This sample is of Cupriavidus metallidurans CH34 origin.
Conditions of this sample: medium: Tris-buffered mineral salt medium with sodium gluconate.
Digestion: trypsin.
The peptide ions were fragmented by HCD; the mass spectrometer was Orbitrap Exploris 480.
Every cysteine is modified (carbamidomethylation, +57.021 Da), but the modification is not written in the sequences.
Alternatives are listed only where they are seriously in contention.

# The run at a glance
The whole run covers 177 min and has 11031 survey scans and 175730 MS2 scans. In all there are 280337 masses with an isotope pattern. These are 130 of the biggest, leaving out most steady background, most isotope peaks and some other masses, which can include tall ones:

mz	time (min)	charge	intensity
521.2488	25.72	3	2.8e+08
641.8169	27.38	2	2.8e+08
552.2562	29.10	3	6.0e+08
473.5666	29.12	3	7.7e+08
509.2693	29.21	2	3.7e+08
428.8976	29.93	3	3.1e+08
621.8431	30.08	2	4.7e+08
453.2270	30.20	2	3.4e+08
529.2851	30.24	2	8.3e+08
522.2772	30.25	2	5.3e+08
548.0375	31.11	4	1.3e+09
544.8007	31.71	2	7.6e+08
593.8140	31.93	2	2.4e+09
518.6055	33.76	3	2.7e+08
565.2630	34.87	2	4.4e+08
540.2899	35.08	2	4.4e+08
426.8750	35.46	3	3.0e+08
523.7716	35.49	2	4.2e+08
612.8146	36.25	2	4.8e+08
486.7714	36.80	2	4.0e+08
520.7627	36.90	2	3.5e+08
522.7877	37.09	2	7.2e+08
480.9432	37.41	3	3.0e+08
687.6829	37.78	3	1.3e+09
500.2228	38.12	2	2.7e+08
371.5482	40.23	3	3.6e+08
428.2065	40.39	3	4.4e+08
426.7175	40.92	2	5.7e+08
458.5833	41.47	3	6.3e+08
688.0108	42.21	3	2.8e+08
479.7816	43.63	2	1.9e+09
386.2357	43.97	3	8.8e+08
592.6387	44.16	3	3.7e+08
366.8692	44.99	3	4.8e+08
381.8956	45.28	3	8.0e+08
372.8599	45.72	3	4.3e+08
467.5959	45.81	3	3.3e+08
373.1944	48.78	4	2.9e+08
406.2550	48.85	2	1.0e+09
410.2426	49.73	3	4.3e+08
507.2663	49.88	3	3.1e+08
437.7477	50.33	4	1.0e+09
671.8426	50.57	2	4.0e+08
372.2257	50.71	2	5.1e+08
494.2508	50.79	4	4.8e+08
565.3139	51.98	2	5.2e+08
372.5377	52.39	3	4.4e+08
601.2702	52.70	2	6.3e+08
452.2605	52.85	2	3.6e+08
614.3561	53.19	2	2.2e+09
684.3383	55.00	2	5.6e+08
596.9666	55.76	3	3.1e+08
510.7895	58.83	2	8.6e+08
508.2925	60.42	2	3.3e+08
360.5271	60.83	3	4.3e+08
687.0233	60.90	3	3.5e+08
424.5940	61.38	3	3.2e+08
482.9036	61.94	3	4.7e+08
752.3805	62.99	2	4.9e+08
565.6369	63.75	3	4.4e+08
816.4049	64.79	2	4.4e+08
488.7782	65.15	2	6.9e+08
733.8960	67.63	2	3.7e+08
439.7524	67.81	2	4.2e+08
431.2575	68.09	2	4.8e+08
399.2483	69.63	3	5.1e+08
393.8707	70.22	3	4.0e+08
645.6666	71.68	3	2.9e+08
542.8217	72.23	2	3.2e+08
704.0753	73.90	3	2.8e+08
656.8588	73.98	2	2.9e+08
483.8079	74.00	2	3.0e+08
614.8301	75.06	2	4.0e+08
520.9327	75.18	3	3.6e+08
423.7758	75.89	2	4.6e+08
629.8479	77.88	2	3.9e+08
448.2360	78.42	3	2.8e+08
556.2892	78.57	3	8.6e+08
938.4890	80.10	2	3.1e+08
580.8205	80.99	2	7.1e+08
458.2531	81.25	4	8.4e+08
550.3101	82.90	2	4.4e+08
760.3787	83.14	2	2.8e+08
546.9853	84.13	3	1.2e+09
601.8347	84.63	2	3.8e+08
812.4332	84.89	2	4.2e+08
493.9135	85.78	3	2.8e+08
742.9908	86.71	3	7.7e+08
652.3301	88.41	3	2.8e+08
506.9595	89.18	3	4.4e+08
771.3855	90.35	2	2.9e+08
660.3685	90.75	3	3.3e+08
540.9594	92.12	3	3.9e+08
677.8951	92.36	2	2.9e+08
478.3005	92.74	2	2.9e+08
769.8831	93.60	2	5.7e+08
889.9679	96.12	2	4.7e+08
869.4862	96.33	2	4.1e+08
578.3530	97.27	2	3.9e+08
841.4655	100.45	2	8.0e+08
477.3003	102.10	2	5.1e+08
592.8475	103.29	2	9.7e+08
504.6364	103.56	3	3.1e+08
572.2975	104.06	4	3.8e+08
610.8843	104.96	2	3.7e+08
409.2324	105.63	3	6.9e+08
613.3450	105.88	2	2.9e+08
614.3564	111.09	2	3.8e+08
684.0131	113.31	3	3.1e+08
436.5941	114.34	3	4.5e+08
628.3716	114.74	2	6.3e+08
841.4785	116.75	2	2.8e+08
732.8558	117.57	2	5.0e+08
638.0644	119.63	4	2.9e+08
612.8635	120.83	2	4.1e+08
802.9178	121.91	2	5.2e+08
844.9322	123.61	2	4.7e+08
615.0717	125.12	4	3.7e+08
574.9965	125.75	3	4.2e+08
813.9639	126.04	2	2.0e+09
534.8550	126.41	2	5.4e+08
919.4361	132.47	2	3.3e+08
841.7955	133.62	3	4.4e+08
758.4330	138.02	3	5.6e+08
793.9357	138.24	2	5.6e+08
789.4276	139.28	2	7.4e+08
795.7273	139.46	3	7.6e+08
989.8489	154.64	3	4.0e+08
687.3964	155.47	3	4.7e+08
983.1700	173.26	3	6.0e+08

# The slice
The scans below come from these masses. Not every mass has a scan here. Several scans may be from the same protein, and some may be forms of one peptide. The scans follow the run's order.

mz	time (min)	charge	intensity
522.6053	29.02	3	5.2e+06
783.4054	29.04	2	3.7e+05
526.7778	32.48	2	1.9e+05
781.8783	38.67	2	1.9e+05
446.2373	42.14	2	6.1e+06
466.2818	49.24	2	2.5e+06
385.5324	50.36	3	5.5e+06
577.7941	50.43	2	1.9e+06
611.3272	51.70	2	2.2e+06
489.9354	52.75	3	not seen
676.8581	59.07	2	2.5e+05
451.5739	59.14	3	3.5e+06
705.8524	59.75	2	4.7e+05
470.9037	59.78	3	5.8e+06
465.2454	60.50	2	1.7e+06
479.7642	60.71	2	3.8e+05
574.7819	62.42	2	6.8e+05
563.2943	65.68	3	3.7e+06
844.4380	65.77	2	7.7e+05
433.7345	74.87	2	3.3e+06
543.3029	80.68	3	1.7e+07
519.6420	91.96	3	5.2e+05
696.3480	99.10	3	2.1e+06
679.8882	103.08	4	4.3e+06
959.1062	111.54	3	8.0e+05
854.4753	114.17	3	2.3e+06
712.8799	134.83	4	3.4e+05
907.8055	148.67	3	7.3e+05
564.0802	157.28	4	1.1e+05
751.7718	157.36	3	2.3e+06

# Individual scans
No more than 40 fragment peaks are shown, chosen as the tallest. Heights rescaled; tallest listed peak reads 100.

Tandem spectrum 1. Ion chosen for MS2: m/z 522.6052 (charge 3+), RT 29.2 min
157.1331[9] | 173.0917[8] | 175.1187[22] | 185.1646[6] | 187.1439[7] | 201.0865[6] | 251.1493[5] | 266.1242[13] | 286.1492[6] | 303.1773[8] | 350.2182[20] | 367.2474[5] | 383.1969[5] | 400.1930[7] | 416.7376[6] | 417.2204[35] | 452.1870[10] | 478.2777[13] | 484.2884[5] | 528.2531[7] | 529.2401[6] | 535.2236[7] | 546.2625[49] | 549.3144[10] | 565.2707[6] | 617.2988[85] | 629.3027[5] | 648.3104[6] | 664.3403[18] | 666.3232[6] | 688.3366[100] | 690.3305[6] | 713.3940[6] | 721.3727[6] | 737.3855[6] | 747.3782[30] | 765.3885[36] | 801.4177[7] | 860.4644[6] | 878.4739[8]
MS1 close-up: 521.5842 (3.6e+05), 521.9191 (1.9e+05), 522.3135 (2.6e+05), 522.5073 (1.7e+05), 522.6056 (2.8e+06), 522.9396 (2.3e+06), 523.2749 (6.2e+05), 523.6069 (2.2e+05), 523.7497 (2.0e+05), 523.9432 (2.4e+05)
Peptide candidates: {"VLHQADTLAAENQR": "99%"}
Protein: ATPase (Rmet_2790, Q1LJL3)
Explained peaks: 173.0917 (internal AE-CO) | 175.1187 (y1) | 185.1646 (a2) | 201.0865 (internal AE) | 251.1493 (internal LH) | 266.1242 (internal HQ) | 286.1492 (y2-NH3) | 303.1773 (y2) | 350.2182 (b3) | 383.1969 (b7++) | 400.1930 (y3-NH3) | 417.2204 (y3) | 452.1870 (internal HQAD) | 478.2777 (b4) | 528.2531 (y4-H2O) | 529.2401 (y4-NH3) | 546.2625 (y4) | 549.3144 (b5) | 617.2988 (y5) | 664.3403 (b6) | 688.3366 (y6) | 747.3782 (b7-H2O) | 765.3885 (b7) | 801.4177 (y7) | 860.4644 (b8-H2O) | 878.4739 (b8)

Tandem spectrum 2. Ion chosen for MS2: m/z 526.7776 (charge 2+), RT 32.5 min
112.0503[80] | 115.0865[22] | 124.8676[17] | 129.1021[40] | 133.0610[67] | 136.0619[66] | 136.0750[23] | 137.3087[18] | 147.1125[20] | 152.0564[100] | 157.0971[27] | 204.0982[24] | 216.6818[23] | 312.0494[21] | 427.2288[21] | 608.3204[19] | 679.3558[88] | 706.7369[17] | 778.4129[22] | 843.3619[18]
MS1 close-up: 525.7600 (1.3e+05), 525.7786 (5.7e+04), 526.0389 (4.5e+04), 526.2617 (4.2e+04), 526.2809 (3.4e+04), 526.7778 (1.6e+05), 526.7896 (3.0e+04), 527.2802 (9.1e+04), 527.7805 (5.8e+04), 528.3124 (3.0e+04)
Peptide candidates: {"HGAGTALAVAAN": "90%"}
Protein: Short-chain dehydrogenase/reductase SDR (Rmet_4745, Q1LE19)
Explained peaks: 133.0610 (y1) | 204.0982 (y2) | 608.3204 (b7) | 679.3558 (b8) | 778.4129 (b9)

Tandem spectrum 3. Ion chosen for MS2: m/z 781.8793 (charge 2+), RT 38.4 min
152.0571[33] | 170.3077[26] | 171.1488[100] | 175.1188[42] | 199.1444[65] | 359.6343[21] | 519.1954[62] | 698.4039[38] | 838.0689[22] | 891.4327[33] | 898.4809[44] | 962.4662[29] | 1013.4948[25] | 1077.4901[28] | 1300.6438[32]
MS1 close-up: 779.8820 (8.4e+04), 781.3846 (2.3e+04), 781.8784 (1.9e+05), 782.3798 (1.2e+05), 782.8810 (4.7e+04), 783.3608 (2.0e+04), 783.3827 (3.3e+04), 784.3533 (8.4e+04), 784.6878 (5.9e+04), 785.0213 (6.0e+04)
Peptide candidates: {"VVESADAEAGM(ox)GAALR": "90%"}
Protein: MobA-like NTP transferase domain-containing protein (Rmet_0358, Q1LRI2)
Explained peaks: 171.1488 (a2) | 175.1188 (y1) | 199.1444 (b2) | 891.4327 (y9) | 962.4662 (y10) | 1013.4948 (y11-CH4SO) | 1077.4901 (y11)

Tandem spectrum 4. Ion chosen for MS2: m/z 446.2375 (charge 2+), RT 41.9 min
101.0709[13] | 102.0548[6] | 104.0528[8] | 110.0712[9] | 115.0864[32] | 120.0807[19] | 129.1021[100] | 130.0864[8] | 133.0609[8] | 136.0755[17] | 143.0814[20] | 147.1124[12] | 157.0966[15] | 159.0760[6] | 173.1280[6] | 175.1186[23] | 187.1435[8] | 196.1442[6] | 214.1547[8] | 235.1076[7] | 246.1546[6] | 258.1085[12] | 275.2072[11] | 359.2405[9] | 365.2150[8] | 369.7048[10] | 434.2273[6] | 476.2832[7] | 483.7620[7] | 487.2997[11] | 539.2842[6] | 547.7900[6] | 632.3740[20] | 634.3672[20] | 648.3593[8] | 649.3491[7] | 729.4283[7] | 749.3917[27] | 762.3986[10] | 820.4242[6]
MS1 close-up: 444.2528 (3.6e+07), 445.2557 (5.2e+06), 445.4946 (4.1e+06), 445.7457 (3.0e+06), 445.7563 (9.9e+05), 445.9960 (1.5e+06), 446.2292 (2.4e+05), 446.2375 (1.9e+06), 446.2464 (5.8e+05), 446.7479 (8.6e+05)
Peptide candidates: {"AADFQLAR": "99%"}
Protein: Short-chain dehydrogenase/reductase SDR (Rmet_4745, Q1LE19)
Explained peaks: 101.0709 (imm. Q) | 115.0864 (a2) | 120.0807 (imm. F) | 143.0814 (b2) | 175.1186 (y1) | 246.1546 (y2) | 258.1085 (b3) | 359.2405 (y3) | 487.2997 (y4) | 634.3672 (y5) | 749.3917 (y6) | 820.4242 (y7)

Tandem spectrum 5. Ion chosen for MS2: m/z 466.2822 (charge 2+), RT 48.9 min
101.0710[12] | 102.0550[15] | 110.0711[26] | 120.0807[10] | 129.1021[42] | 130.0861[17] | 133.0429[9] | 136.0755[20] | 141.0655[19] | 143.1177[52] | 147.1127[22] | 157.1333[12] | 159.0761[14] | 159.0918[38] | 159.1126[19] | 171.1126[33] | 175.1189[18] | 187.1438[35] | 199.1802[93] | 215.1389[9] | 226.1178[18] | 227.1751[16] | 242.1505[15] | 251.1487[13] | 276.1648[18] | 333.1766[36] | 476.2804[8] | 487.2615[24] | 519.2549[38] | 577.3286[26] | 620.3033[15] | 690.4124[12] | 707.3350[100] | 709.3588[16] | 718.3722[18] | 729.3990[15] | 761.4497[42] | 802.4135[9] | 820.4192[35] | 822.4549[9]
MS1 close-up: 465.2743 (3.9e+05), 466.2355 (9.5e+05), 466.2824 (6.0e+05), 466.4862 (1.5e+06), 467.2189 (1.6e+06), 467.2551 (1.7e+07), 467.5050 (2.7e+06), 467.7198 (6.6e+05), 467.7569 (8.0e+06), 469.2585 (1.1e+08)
Peptide candidates: {"AVALTITSR": "99%"}
Protein: MobA-like NTP transferase domain-containing protein (Rmet_0358, Q1LRI2)
Explained peaks: 143.1177 (a2) | 171.1126 (b2) | 175.1189 (y1) | 242.1505 (b3) | 476.2804 (y4) | 577.3286 (y5) | 690.4124 (y6) | 761.4497 (y7)
Probable second peptide in the scan: LLSTWGEK (2+, m/z 467.26): 147.1127 (y1) | 227.1751 (b2) | 333.1766 (y3) | 519.2549 (y4) | 620.3033 (y5) | 707.3350 (y6) | 820.4192 (y7)

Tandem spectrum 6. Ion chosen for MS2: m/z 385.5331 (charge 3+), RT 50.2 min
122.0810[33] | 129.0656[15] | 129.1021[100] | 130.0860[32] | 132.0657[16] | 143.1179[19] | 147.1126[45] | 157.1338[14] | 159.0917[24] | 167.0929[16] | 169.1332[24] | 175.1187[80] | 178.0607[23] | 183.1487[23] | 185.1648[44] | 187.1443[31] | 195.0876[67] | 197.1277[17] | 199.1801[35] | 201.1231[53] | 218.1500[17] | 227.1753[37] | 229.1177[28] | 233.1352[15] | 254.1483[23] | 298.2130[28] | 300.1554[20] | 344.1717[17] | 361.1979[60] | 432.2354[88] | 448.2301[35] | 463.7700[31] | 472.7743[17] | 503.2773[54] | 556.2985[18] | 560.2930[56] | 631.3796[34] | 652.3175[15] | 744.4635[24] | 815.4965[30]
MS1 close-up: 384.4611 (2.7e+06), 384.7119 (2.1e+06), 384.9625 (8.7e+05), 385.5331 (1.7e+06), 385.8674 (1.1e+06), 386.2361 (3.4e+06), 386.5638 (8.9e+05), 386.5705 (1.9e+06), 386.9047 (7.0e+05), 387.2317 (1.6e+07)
Peptide candidates: {"GHPVGFGAAWR": "99%"}
Protein: MobA-like NTP transferase domain-containing protein (Rmet_0358, Q1LRI2)
Explained peaks: 159.0917 (imm. W) | 167.0929 (a2) | 175.1187 (y1) | 195.0876 (b2) | 254.1483 (internal PVG) | 344.1717 (y2-NH3) | 361.1979 (y2) | 432.2354 (y3) | 448.2301 (b5) | 503.2773 (y4) | 560.2930 (y5) | 652.3175 (b7)

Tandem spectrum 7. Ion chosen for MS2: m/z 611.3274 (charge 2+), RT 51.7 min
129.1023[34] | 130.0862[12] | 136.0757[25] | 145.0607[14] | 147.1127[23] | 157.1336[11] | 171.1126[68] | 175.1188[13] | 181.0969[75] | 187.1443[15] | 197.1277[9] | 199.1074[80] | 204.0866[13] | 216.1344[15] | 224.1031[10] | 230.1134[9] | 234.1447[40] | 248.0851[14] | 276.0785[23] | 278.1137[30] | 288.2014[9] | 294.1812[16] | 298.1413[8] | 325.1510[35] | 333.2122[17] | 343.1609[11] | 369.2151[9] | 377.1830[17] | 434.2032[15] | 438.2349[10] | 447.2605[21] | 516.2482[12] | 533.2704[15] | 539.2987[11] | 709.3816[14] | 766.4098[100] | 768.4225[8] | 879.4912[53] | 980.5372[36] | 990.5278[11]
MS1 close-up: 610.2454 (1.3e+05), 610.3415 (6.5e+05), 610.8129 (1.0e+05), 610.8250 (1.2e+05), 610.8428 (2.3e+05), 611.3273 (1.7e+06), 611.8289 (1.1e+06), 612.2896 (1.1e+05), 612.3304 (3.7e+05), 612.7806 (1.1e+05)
Peptide candidates: {"GSPTIGVYNVSK": "99%"}
Protein: Short-chain dehydrogenase/reductase SDR (Rmet_4745, Q1LE19)
Explained peaks: 129.1023 (y1-H2O) | 130.0862 (y1-NH3) | 136.0757 (imm. Y) | 145.0607 (b2) | 147.1127 (y1) | 171.1126 (internal IG) | 181.0969 (internal PT-H2O) | 199.1074 (internal PT) | 216.1344 (y2-H2O) | 224.1031 (b3-H2O) | 234.1447 (y2) | 278.1137 (internal YN) | 325.1510 (b4-H2O) | 333.2122 (y3) | 343.1609 (b4) | 369.2151 (internal PTIG) | 377.1830 (internal VYN) | 434.2032 (internal GVYN) | 438.2349 (b5-H2O) | 447.2605 (y4) | 539.2987 (y10++) | 709.3816 (y6) | 766.4098 (y7) | 879.4912 (y8) | 980.5372 (y9)

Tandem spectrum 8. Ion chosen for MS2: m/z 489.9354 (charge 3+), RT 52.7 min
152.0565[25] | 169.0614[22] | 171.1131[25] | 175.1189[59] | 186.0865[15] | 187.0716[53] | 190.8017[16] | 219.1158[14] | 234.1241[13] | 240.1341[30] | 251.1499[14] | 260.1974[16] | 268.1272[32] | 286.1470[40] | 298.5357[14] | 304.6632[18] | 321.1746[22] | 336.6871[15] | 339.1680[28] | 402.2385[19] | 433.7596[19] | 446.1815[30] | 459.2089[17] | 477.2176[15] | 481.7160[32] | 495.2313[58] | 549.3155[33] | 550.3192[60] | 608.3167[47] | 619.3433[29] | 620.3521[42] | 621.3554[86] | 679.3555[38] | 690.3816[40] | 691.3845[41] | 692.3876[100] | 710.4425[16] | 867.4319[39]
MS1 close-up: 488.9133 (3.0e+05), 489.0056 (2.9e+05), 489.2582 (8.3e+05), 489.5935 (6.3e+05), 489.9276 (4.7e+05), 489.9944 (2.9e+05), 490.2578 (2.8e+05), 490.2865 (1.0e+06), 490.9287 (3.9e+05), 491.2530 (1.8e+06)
Against scan 2, the neutral mass is about 415.24 Da heavier. Shared peaks include that scan's b7 and b8. Moved by the same mass: scan 2's y2 to 619.3433 (y6 here).
Peptide candidates: {"HGAGTALAVAANISSK": "90%"}
Protein: Short-chain dehydrogenase/reductase SDR (Rmet_4745, Q1LE19)
Explained peaks: 186.0865 (internal GAG) | 304.6632 (b7++) | 321.1746 (y3) | 336.6871 (y7-H2O++) | 477.2176 (b6-H2O) | 495.2313 (b6) | 608.3167 (b7) | 619.3433 (y6) | 679.3555 (b8) | 690.3816 (y7)

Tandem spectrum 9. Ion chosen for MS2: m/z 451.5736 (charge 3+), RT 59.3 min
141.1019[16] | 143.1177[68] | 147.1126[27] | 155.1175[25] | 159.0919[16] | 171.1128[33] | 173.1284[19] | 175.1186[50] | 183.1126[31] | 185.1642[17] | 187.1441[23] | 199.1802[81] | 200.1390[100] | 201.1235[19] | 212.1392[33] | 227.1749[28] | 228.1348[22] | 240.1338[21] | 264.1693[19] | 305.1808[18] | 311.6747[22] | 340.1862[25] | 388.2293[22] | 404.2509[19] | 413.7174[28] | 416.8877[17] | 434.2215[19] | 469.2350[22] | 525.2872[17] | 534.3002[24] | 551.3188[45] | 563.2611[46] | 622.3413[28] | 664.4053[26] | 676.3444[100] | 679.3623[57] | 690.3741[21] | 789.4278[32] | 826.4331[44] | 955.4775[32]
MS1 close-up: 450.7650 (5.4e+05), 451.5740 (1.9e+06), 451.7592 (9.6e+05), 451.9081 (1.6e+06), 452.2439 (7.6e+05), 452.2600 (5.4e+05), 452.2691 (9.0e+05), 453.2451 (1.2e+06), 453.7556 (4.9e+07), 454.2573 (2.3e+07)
Peptide candidates: {"NLAVEFGPHNVR": "99%"}
Protein: Short-chain dehydrogenase/reductase SDR (Rmet_4745, Q1LE19)
Explained peaks: 175.1186 (y1) | 200.1390 (a2) | 228.1348 (b2) | 311.6747 (y5++) | 340.1862 (y6++) | 388.2293 (y3) | 413.7174 (y7++) | 469.2350 (y8-H2O++) | 525.2872 (y4) | 622.3413 (y5) | 679.3623 (y6) | 826.4331 (y7) | 955.4775 (y8)

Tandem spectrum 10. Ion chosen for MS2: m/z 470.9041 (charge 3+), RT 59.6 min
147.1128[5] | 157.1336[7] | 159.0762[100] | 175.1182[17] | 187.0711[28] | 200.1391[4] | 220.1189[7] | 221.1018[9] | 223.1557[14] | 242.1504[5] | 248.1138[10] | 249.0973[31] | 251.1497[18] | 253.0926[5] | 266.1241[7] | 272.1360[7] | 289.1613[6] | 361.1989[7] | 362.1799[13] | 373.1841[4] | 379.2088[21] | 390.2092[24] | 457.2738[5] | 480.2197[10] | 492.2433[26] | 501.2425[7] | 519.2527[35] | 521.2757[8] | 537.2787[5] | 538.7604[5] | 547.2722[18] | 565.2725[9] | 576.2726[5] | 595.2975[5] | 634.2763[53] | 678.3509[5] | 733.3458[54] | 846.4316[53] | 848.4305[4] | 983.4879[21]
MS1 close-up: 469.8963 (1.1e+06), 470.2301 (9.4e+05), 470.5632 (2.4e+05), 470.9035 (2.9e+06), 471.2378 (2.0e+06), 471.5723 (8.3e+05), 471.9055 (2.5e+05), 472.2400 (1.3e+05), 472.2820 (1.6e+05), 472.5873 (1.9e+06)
Peptide candidates: {"DALQHLVDETNR": "99%"}
Protein: Short-chain dehydrogenase/reductase SDR (Rmet_4745, Q1LE19)
Explained peaks: 159.0762 (a2) | 175.1182 (y1) | 187.0711 (b2) | 223.1557 (internal HL-CO) | 242.1504 (internal LQ) | 251.1497 (internal HL) | 266.1241 (internal QH) | 272.1360 (y2-NH3) | 289.1613 (y2) | 373.1841 (y3-NH3) | 379.2088 (internal LQH) | 390.2092 (y3) | 492.2433 (y8++) | 501.2425 (y4-H2O) | 519.2527 (y4) | 537.2787 (a5) | 565.2725 (b5) | 634.2763 (y5) | 678.3509 (b6) | 733.3458 (y6) | 846.4316 (y7) | 983.4879 (y8)

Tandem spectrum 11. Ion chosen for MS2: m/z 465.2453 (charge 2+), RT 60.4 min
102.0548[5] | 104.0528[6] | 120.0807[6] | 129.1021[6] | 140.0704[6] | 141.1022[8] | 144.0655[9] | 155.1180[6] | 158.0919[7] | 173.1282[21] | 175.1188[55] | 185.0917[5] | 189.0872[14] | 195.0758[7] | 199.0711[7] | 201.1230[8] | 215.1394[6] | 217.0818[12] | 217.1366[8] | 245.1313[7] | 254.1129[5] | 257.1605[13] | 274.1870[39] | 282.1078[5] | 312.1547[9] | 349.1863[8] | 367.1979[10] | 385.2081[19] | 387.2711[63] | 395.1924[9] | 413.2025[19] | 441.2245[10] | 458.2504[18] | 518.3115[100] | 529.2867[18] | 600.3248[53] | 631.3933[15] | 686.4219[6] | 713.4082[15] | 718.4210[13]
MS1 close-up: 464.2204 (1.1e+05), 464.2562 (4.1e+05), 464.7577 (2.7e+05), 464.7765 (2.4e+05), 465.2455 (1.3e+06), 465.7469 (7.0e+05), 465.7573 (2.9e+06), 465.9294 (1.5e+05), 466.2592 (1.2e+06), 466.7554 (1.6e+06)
Peptide candidates: {"DTIAAPWR": "99%"}
Protein: MobA-like NTP transferase domain-containing protein (Rmet_0358, Q1LRI2)
Explained peaks: 158.0919 (y1-NH3) | 175.1188 (y1) | 189.0872 (a2) | 199.0711 (b2-H2O) | 217.0818 (b2) | 312.1547 (b3-H2O) | 441.2245 (y3-NH3) | 458.2504 (y3) | 529.2867 (y4) | 600.3248 (y5) | 713.4082 (y6)

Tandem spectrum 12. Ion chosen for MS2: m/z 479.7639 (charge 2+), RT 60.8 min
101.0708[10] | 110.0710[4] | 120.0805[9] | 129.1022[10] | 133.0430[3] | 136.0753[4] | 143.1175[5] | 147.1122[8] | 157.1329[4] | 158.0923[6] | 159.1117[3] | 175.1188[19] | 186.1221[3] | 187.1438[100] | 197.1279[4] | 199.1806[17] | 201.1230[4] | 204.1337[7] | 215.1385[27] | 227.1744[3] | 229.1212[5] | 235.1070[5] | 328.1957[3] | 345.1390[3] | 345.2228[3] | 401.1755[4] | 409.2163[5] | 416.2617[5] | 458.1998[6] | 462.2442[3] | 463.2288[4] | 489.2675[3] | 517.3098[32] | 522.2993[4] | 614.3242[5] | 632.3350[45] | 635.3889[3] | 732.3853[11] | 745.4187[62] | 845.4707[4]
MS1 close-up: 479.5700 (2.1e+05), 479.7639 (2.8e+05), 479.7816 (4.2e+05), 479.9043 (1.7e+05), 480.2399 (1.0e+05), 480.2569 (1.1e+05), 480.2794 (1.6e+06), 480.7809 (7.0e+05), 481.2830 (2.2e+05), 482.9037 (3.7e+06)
Peptide candidates: {"QLDLLGDGK": "90%"}
Protein: ATPase (Rmet_2790, Q1LJL3)
Explained peaks: 101.0708 (a1) | 129.1022 (y1-H2O) | 147.1122 (y1) | 186.1221 (y2-H2O) | 204.1337 (y2) | 489.2675 (y5)

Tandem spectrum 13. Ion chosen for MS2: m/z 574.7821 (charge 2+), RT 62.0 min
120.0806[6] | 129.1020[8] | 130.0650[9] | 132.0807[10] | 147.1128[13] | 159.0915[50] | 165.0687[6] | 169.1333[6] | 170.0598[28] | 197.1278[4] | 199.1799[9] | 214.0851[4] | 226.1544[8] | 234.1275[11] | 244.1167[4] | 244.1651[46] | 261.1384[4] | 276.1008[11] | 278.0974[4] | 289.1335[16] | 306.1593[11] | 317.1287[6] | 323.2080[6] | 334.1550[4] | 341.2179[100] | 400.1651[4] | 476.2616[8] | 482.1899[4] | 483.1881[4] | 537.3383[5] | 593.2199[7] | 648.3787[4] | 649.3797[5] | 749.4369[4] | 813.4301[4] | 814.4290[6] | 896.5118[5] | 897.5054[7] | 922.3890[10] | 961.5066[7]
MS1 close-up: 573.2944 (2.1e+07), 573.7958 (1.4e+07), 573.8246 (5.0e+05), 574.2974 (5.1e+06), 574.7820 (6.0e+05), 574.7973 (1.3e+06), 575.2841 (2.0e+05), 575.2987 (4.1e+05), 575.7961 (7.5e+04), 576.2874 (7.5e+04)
Peptide candidates: {"ILTDDDGPFR": "60%"}
Protein: MobA-like NTP transferase domain-containing protein (Rmet_0358, Q1LRI2), if the peptide is right
Explained peaks: 120.0806 (imm. F) | 199.1799 (a2) | 476.2616 (y4) | 922.3890 (y8)

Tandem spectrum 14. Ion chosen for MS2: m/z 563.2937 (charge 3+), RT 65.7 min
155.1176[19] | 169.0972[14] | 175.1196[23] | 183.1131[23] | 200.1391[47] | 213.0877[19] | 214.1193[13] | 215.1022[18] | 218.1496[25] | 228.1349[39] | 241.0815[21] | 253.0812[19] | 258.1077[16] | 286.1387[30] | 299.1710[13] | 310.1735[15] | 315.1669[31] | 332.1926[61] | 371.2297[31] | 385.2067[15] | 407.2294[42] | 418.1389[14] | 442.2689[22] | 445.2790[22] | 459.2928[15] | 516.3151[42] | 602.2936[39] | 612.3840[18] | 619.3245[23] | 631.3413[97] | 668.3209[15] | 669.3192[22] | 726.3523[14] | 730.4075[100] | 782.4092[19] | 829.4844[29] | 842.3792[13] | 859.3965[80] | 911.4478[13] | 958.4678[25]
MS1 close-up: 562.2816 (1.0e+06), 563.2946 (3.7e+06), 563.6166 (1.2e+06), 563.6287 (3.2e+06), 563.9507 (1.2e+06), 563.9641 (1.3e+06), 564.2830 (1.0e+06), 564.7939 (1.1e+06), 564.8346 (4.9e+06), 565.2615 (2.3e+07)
Peptide candidates: {"KIEACQEVVDAINAK": "99%"}
Protein: Short-chain dehydrogenase/reductase SDR (Rmet_4745, Q1LE19)
Explained peaks: 200.1391 (y2-H2O) | 215.1022 (internal VD) | 218.1496 (y2) | 228.1349 (internal IN) | 258.1077 (internal QE) | 286.1387 (internal VDA) | 299.1710 (internal AIN) | 315.1669 (y3-NH3) | 332.1926 (y3) | 371.2297 (b3) | 385.2067 (internal VVDA) | 418.1389 (internal CQE) | 442.2689 (b4) | 445.2790 (y4) | 516.3151 (y5) | 602.2936 (b5) | 631.3413 (y6) | 730.4075 (y7) | 829.4844 (y8) | 842.3792 (b7-NH3) | 859.3965 (b7) | 958.4678 (b8)

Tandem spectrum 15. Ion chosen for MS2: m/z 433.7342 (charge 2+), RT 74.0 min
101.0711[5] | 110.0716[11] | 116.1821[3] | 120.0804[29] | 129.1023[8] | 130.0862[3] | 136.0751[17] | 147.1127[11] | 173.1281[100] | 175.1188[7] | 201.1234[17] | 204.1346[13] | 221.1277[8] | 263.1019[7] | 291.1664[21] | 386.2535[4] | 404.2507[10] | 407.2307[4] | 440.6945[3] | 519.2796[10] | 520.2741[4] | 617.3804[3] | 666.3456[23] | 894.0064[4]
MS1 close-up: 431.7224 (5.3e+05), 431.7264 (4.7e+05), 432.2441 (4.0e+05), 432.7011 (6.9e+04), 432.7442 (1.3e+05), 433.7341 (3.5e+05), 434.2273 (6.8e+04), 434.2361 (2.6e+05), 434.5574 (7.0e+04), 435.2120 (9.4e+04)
Peptide candidates: {"SLFDLSGK": "99%"}
Protein: Short-chain dehydrogenase/reductase SDR (Rmet_4745, Q1LE19)
Explained peaks: 120.0804 (imm. F) | 129.1023 (y1-H2O) | 130.0862 (y1-NH3) | 147.1127 (y1) | 173.1281 (a2) | 201.1234 (b2) | 204.1346 (y2) | 263.1019 (internal FD) | 291.1664 (y3) | 404.2507 (y4) | 519.2796 (y5) | 666.3456 (y6)

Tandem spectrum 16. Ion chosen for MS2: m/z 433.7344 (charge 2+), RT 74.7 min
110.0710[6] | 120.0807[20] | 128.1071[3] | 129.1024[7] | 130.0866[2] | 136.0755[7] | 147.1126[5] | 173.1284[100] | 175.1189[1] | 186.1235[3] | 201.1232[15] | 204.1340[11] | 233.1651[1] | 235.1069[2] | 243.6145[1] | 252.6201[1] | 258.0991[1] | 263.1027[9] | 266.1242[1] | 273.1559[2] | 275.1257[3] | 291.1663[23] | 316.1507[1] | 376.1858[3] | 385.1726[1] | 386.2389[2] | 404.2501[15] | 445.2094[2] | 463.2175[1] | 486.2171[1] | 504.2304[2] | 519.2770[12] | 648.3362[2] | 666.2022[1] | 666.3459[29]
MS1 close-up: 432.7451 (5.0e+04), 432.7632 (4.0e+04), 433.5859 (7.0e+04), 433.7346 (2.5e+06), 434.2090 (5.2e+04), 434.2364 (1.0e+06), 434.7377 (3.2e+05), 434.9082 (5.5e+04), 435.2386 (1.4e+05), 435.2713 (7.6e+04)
Same precursor as scan 15. Recurring here: scan 15's b2, y1, y2, y3, y4, y5 and y6.
Peptide candidates: {"SLFDLSGK": "99%"}
Protein: Short-chain dehydrogenase/reductase SDR (Rmet_4745, Q1LE19)
Explained peaks: 120.0807 (imm. F) | 129.1024 (y1-H2O) | 130.0866 (y1-NH3) | 147.1126 (y1) | 173.1284 (a2) | 186.1235 (y2-H2O) | 201.1232 (b2) | 204.1340 (y2) | 235.1069 (internal FD-CO) | 263.1027 (internal FD) | 273.1559 (y3-H2O) | 291.1663 (y3) | 316.1507 (internal DLS) | 376.1858 (internal LFD) | 386.2389 (y4-H2O) | 404.2501 (y4) | 445.2094 (b4-H2O) | 463.2175 (b4) | 519.2770 (y5) | 648.3362 (y6-H2O) | 666.3459 (y6)

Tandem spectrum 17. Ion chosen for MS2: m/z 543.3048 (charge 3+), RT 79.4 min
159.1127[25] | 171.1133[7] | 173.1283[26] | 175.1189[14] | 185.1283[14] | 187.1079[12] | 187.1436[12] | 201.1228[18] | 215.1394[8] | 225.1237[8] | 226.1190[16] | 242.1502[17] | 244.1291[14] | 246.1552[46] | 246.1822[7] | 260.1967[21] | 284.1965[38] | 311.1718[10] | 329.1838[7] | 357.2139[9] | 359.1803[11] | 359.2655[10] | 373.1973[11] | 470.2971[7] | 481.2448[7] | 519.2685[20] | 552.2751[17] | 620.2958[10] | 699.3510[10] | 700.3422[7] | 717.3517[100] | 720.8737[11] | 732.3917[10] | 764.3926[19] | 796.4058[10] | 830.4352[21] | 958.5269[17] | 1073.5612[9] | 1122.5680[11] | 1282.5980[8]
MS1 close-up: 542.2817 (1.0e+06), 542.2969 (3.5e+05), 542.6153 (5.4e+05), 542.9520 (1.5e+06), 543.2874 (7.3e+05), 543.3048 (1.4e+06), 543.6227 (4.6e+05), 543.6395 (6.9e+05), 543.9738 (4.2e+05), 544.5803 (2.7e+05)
Peptide candidates: {"IQSILDKLPTASDAR": "99%"}
Protein: ATPase (Rmet_2790, Q1LJL3)
Explained peaks: 173.1283 (internal SI-CO) | 175.1189 (y1) | 201.1228 (internal SI) | 225.1237 (b2-NH3) | 242.1502 (b2) | 244.1291 (internal DK) | 246.1552 (y2) | 311.1718 (b3-H2O) | 329.1838 (b3) | 357.2139 (internal LDK) | 359.1803 (y7++) | 470.2971 (internal ILDK) | 620.2958 (y6) | 699.3510 (y7-H2O) | 717.3517 (y7) | 830.4352 (y8) | 958.5269 (y9) | 1073.5612 (y10)

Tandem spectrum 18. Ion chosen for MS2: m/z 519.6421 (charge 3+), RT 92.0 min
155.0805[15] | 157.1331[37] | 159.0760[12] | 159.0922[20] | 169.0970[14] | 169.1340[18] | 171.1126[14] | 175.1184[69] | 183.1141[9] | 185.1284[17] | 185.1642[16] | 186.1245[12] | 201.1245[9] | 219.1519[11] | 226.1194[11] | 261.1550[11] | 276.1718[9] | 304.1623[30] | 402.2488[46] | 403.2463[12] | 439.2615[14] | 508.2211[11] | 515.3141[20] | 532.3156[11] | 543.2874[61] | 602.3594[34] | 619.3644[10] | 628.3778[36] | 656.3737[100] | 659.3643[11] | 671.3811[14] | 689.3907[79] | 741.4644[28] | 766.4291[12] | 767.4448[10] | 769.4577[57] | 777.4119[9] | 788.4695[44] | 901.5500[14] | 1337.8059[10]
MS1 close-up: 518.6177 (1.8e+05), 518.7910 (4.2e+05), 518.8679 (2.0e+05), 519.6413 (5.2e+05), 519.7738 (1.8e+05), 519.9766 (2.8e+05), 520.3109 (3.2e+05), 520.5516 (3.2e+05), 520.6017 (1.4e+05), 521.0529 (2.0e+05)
Peptide candidates: {"REGSIIIVSSIGGLR": "99%"}
Protein: Short-chain dehydrogenase/reductase SDR (Rmet_4745, Q1LE19)
Explained peaks: 171.1126 (internal IG) | 175.1184 (y1) | 183.1141 (internal SI-H2O) | 201.1245 (internal SI) | 402.2488 (y4) | 543.2874 (b5) | 602.3594 (y6) | 628.3778 (a6) | 656.3737 (b6) | 671.3811 (y7-H2O) | 689.3907 (y7) | 741.4644 (a7) | 769.4577 (b7) | 788.4695 (y8) | 901.5500 (y9)

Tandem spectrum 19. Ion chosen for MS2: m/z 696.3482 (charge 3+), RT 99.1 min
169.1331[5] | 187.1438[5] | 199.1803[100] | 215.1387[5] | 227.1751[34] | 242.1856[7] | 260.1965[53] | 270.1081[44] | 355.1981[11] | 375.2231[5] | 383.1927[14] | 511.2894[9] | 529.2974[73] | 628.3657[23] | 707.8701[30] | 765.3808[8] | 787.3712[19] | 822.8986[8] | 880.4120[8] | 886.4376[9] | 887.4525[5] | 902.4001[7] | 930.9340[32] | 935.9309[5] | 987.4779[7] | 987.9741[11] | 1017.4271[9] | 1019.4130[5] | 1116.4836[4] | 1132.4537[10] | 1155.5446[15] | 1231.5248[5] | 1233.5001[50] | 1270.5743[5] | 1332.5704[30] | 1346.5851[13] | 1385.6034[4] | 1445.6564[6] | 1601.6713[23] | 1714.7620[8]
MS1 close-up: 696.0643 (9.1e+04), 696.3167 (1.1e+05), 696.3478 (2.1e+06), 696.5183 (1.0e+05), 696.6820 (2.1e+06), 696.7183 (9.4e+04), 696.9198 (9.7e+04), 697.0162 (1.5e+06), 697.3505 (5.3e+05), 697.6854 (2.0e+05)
Peptide candidates: {"ILTDDDGPFRDVDVPGDLK": "99%"}
Protein: MobA-like NTP transferase domain-containing protein (Rmet_0358, Q1LRI2)
Explained peaks: 187.1438 (internal LT-CO) | 199.1803 (a2) | 215.1387 (internal LT) | 227.1751 (b2) | 242.1856 (y2-H2O) | 260.1965 (y2) | 270.1081 (internal DGP) | 375.2231 (y3) | 383.1927 (internal PGDL) | 511.2894 (y5-H2O) | 529.2974 (y5) | 628.3657 (y6) | 707.8701 (y13++) | 765.3808 (y14++) | 822.8986 (y15++) | 880.4120 (y16++) | 930.9340 (y17++) | 987.4779 (y18++) | 987.9741 (y18++ iso1)

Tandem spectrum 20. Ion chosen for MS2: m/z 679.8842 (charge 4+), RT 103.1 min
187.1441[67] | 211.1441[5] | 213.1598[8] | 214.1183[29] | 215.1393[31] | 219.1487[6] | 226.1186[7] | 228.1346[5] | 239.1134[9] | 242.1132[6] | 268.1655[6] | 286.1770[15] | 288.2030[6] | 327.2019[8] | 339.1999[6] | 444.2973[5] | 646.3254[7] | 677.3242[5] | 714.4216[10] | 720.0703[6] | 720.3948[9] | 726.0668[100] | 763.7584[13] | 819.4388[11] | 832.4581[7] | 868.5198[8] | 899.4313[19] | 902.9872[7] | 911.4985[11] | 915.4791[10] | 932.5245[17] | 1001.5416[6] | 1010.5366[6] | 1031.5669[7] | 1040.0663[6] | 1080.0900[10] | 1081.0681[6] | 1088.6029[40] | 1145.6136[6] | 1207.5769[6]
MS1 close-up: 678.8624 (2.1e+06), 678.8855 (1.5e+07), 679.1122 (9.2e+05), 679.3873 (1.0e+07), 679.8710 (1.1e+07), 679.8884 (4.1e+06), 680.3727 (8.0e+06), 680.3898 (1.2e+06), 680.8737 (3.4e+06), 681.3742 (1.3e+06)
Peptide candidates: {"TLAAALPGSIAVVRPGNPELSEELRR": "90%"}
Protein: MobA-like NTP transferase domain-containing protein (Rmet_0358, Q1LRI2)
Explained peaks: 187.1441 (a2) | 211.1441 (internal LP) | 214.1183 (internal AAA) | 215.1393 (b2) | 242.1132 (internal PGS) | 268.1655 (b3-H2O) | 286.1770 (b3) | 327.2019 (internal LAAA) | 339.1999 (b4-H2O) | 444.2973 (y3) | 726.0668 (y20+++) | 763.7584 (y21+++) | 902.9872 (y16-NH3++) | 911.4985 (y16++) | 1031.5669 (y8) | 1040.0663 (y19++) | 1080.0900 (y20-NH3++) | 1088.6029 (y20++)

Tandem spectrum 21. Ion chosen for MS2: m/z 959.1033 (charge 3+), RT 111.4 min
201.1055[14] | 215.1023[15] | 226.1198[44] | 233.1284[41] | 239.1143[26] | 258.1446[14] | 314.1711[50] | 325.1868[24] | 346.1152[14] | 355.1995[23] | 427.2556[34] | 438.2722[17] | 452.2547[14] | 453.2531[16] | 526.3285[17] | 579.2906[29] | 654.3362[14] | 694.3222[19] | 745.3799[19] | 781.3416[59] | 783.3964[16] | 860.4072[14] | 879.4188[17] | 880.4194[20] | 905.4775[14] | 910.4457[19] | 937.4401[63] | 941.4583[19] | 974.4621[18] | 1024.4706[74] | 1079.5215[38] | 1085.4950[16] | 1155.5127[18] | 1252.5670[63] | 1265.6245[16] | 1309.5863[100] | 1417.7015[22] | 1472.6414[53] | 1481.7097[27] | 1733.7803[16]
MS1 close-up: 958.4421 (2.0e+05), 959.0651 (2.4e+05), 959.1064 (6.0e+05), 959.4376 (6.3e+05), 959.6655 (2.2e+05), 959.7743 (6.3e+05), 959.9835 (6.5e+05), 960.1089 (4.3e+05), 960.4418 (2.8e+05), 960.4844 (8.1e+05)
Peptide candidates: {"VDVLVCNAASNPYYGPMSGVSDEQFR": "99%"}
Protein: Short-chain dehydrogenase/reductase SDR (Rmet_4745, Q1LE19)
Explained peaks: 215.1023 (b2) | 314.1711 (b3) | 427.2556 (b4) | 526.3285 (b5) | 579.2906 (y4) | 694.3222 (y5) | 781.3416 (y6) | 880.4194 (y7) | 937.4401 (y8) | 1024.4706 (y9) | 1155.5127 (y10) | 1252.5670 (y11) | 1309.5863 (y12) | 1472.6414 (y13)

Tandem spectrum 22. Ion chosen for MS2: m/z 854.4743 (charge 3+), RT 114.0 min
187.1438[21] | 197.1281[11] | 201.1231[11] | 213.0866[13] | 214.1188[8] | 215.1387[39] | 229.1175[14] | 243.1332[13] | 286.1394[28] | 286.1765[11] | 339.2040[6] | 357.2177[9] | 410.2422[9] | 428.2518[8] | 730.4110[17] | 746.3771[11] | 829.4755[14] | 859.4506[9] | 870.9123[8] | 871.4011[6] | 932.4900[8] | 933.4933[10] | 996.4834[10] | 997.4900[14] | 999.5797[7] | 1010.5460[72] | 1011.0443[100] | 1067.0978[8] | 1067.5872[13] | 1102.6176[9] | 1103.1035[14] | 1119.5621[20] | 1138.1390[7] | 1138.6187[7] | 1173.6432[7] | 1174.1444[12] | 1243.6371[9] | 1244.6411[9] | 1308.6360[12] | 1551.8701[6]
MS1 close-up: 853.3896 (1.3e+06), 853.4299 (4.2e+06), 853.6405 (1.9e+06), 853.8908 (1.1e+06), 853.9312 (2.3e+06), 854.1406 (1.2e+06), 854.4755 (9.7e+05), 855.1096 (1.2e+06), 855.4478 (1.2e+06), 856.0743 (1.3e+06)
Peptide candidates: {"TLAAALPGSIAVVRPGNPELSEELR with an M+1 precursor": "85%"}
Protein: MobA-like NTP transferase domain-containing protein (Rmet_0358, Q1LRI2)
Explained peaks: 187.1438 (a2) | 197.1281 (b2-H2O) | 214.1188 (internal AAA) | 215.1387 (b2) | 286.1765 (b3) | 339.2040 (b4-H2O) | 357.2177 (b4) | 410.2422 (b5-H2O) | 428.2518 (b5) | 933.4933 (y17++) | 1010.5460 (y19++) | 1011.0443 (y19++ iso1) | 1067.0978 (y20++) | 1102.6176 (y21++) | 1138.1390 (y22++) | 1173.6432 (y23++) | 1174.1444 (y23++ iso1)

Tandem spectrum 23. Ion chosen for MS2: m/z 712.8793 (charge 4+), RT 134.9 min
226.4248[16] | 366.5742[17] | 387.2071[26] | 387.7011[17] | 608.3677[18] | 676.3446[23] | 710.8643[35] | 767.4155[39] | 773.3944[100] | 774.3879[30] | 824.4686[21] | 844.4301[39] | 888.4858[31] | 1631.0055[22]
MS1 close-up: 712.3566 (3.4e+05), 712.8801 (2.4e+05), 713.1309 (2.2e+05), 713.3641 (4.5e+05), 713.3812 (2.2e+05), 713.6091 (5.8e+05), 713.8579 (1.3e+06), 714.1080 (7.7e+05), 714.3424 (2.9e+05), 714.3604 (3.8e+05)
Peptide candidates: {"KVLDNNVISNHWLIQMVAPQMIER": "60%"}
Protein: Short-chain dehydrogenase/reductase SDR (Rmet_4745, Q1LE19), if the peptide is right
Explained peaks: 387.2071 (y6++) | 676.3446 (y5) | 710.8643 (b12++) | 767.4155 (b13++) | 773.3944 (y6) | 844.4301 (y7)

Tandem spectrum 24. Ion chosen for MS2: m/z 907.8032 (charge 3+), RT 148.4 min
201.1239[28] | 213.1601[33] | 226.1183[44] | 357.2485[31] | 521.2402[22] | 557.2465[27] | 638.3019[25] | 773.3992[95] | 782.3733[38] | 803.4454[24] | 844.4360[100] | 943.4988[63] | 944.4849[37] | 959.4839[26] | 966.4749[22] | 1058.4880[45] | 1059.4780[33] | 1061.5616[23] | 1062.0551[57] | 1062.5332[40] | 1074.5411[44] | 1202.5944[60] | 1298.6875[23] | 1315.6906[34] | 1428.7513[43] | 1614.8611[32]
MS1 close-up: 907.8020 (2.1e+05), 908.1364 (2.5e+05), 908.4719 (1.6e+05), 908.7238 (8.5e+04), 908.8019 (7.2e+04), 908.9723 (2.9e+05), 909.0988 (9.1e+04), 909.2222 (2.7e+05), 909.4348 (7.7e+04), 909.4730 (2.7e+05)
Peptide candidates: {"VLDNN(deam)VISNHWLIQMVAPQMIER": "40%", "VLDN(deam)NVISNHWLIQMVAPQMIER": "25%", "VLDNNVISNHWLIQMVAPQMIER with an M+1 precursor": "20%"}
Either deamidation, or the instrument picked a heavier isotope.
Protein: Short-chain dehydrogenase/reductase SDR (Rmet_4745, Q1LE19)
Explained peaks, assuming the first: 201.1239 (internal IS) | 213.1601 (b2) | 226.1183 (internal PQ) | 557.2465 (b5) | 638.3019 (b6-H2O) | 773.3992 (y6) | 844.4360 (y7) | 943.4988 (y8) | 966.4749 (b17-NH3++) | 1074.5411 (y9) | 1202.5944 (y10) | 1315.6906 (y11) | 1428.7513 (y12) | 1614.8611 (y13)

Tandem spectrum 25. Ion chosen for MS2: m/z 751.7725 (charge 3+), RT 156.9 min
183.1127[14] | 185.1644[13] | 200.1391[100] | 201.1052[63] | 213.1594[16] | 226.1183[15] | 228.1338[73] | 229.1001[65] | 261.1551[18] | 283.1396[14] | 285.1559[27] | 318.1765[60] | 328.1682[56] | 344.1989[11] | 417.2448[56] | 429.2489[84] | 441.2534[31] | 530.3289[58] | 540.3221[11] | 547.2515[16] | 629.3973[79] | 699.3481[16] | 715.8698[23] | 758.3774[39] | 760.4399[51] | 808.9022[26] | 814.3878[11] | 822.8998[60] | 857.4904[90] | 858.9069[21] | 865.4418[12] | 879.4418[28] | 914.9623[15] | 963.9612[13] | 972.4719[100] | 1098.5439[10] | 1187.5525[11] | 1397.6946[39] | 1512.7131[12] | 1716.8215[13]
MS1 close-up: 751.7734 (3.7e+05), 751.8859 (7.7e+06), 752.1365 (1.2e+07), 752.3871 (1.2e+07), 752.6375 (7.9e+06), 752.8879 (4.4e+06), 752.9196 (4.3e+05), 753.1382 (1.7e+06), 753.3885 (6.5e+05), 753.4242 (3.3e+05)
Peptide candidates: {"TKPVLSQSDLPIGILLAAGFGR": "60%"}
Protein: MobA-like NTP transferase domain-containing protein (Rmet_0358, Q1LRI2), if the peptide is right
Explained peaks: none made

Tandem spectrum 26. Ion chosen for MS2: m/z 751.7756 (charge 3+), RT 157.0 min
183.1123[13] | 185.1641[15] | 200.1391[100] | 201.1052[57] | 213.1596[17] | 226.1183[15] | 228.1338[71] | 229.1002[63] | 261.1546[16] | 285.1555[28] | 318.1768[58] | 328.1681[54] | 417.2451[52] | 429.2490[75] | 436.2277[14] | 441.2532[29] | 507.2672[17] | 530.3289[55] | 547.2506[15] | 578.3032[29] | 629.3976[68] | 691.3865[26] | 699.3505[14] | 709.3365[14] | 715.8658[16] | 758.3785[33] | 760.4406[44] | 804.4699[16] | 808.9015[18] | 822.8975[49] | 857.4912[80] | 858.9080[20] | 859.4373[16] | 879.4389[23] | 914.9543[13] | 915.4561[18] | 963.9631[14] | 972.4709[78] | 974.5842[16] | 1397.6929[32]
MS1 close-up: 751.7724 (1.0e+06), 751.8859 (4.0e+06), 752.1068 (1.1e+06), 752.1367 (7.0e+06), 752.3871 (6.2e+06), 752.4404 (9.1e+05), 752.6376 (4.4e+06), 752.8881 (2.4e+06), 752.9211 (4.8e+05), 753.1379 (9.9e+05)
Peptide candidates: {"TKPVLSQSDLPIGILLAAGFGR": "90%"}
Protein: MobA-like NTP transferase domain-containing protein (Rmet_0358, Q1LRI2)
Explained peaks: 436.2277 (y4) | 507.2672 (y5) | 578.3032 (y6) | 691.3865 (y7) | 804.4699 (y8) | 974.5842 (y10)

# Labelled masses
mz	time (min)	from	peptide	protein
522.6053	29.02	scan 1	VLHQADTLAAENQR	ATPase (Q1LJL3)
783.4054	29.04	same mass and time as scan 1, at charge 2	VLHQADTLAAENQR	ATPase (Q1LJL3)
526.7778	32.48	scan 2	HGAGTALAVAAN	Short-chain dehydrogenase/reductase SDR (Q1LE19)
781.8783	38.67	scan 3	VVESADAEAGM(ox)GAALR	MobA-like NTP transferase domain-containing protein (Q1LRI2)
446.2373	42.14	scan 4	AADFQLAR	Short-chain dehydrogenase/reductase SDR (Q1LE19)
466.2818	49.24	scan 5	AVALTITSR	MobA-like NTP transferase domain-containing protein (Q1LRI2)
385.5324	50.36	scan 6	GHPVGFGAAWR	MobA-like NTP transferase domain-containing protein (Q1LRI2)
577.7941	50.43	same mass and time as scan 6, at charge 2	GHPVGFGAAWR	MobA-like NTP transferase domain-containing protein (Q1LRI2)
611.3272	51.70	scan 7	GSPTIGVYNVSK	Short-chain dehydrogenase/reductase SDR (Q1LE19)
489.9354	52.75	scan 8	HGAGTALAVAANISSK	Short-chain dehydrogenase/reductase SDR (Q1LE19)
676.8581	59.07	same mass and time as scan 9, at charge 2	NLAVEFGPHNVR	Short-chain dehydrogenase/reductase SDR (Q1LE19)
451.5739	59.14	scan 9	NLAVEFGPHNVR	Short-chain dehydrogenase/reductase SDR (Q1LE19)
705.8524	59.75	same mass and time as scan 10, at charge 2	DALQHLVDETNR	Short-chain dehydrogenase/reductase SDR (Q1LE19)
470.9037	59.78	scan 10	DALQHLVDETNR	Short-chain dehydrogenase/reductase SDR (Q1LE19)
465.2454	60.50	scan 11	DTIAAPWR	MobA-like NTP transferase domain-containing protein (Q1LRI2)
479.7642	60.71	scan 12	QLDLLGDGK	ATPase (Q1LJL3)
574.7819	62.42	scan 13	ILTDDDGPFR (uncertain)	MobA-like NTP transferase domain-containing protein (Q1LRI2), if the peptide is right
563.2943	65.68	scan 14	KIEACQEVVDAINAK	Short-chain dehydrogenase/reductase SDR (Q1LE19)
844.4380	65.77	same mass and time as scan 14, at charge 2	KIEACQEVVDAINAK	Short-chain dehydrogenase/reductase SDR (Q1LE19)
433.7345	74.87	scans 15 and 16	SLFDLSGK	Short-chain dehydrogenase/reductase SDR (Q1LE19)
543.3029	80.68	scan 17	IQSILDKLPTASDAR	ATPase (Q1LJL3)
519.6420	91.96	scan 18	REGSIIIVSSIGGLR	Short-chain dehydrogenase/reductase SDR (Q1LE19)
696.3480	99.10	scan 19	ILTDDDGPFRDVDVPGDLK	MobA-like NTP transferase domain-containing protein (Q1LRI2)
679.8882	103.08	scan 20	TLAAALPGSIAVVRPGNPELSEELRR	MobA-like NTP transferase domain-containing protein (Q1LRI2)
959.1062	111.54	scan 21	VDVLVCNAASNPYYGPMSGVSDEQFR	Short-chain dehydrogenase/reductase SDR (Q1LE19)
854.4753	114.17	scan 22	TLAAALPGSIAVVRPGNPELSEELR with an M+1 precursor	MobA-like NTP transferase domain-containing protein (Q1LRI2)
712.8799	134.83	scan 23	KVLDNNVISNHWLIQMVAPQMIER (uncertain)	Short-chain dehydrogenase/reductase SDR (Q1LE19), if the peptide is right
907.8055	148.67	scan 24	VLDNN(deam)VISNHWLIQMVAPQMIER (uncertain)	Short-chain dehydrogenase/reductase SDR (Q1LE19)
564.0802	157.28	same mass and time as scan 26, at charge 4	TKPVLSQSDLPIGILLAAGFGR	MobA-like NTP transferase domain-containing protein (Q1LRI2)
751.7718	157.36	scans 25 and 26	TKPVLSQSDLPIGILLAAGFGR	MobA-like NTP transferase domain-containing protein (Q1LRI2)

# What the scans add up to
- Scans 1, 12 and 17: 3 peptides of ATPase (Rmet_2790, Q1LJL3). These scans cover residues 15-28 and 68-91 of its 106 residues.
- Scans 2, 4, 7, 8, 9, 10, 14, 15, 16, 18, 21 and 24: 11 peptides of Short-chain dehydrogenase/reductase SDR (Rmet_4745, Q1LE19). These scans cover residues 2-9, 41-83, 88-113 and 115-184 of its 254 residues. Scan 23 may belong here too.
- Scans 3, 5, 6, 11, 19, 20, 22 and 26: 8 peptides of MobA-like NTP transferase domain-containing protein (Rmet_0358, Q1LRI2). These scans cover residues 2-23, 51-76, 81-96, 125-141, 146-156 and 180-198 of its 198 residues. Scans 13 and 25 may belong here too.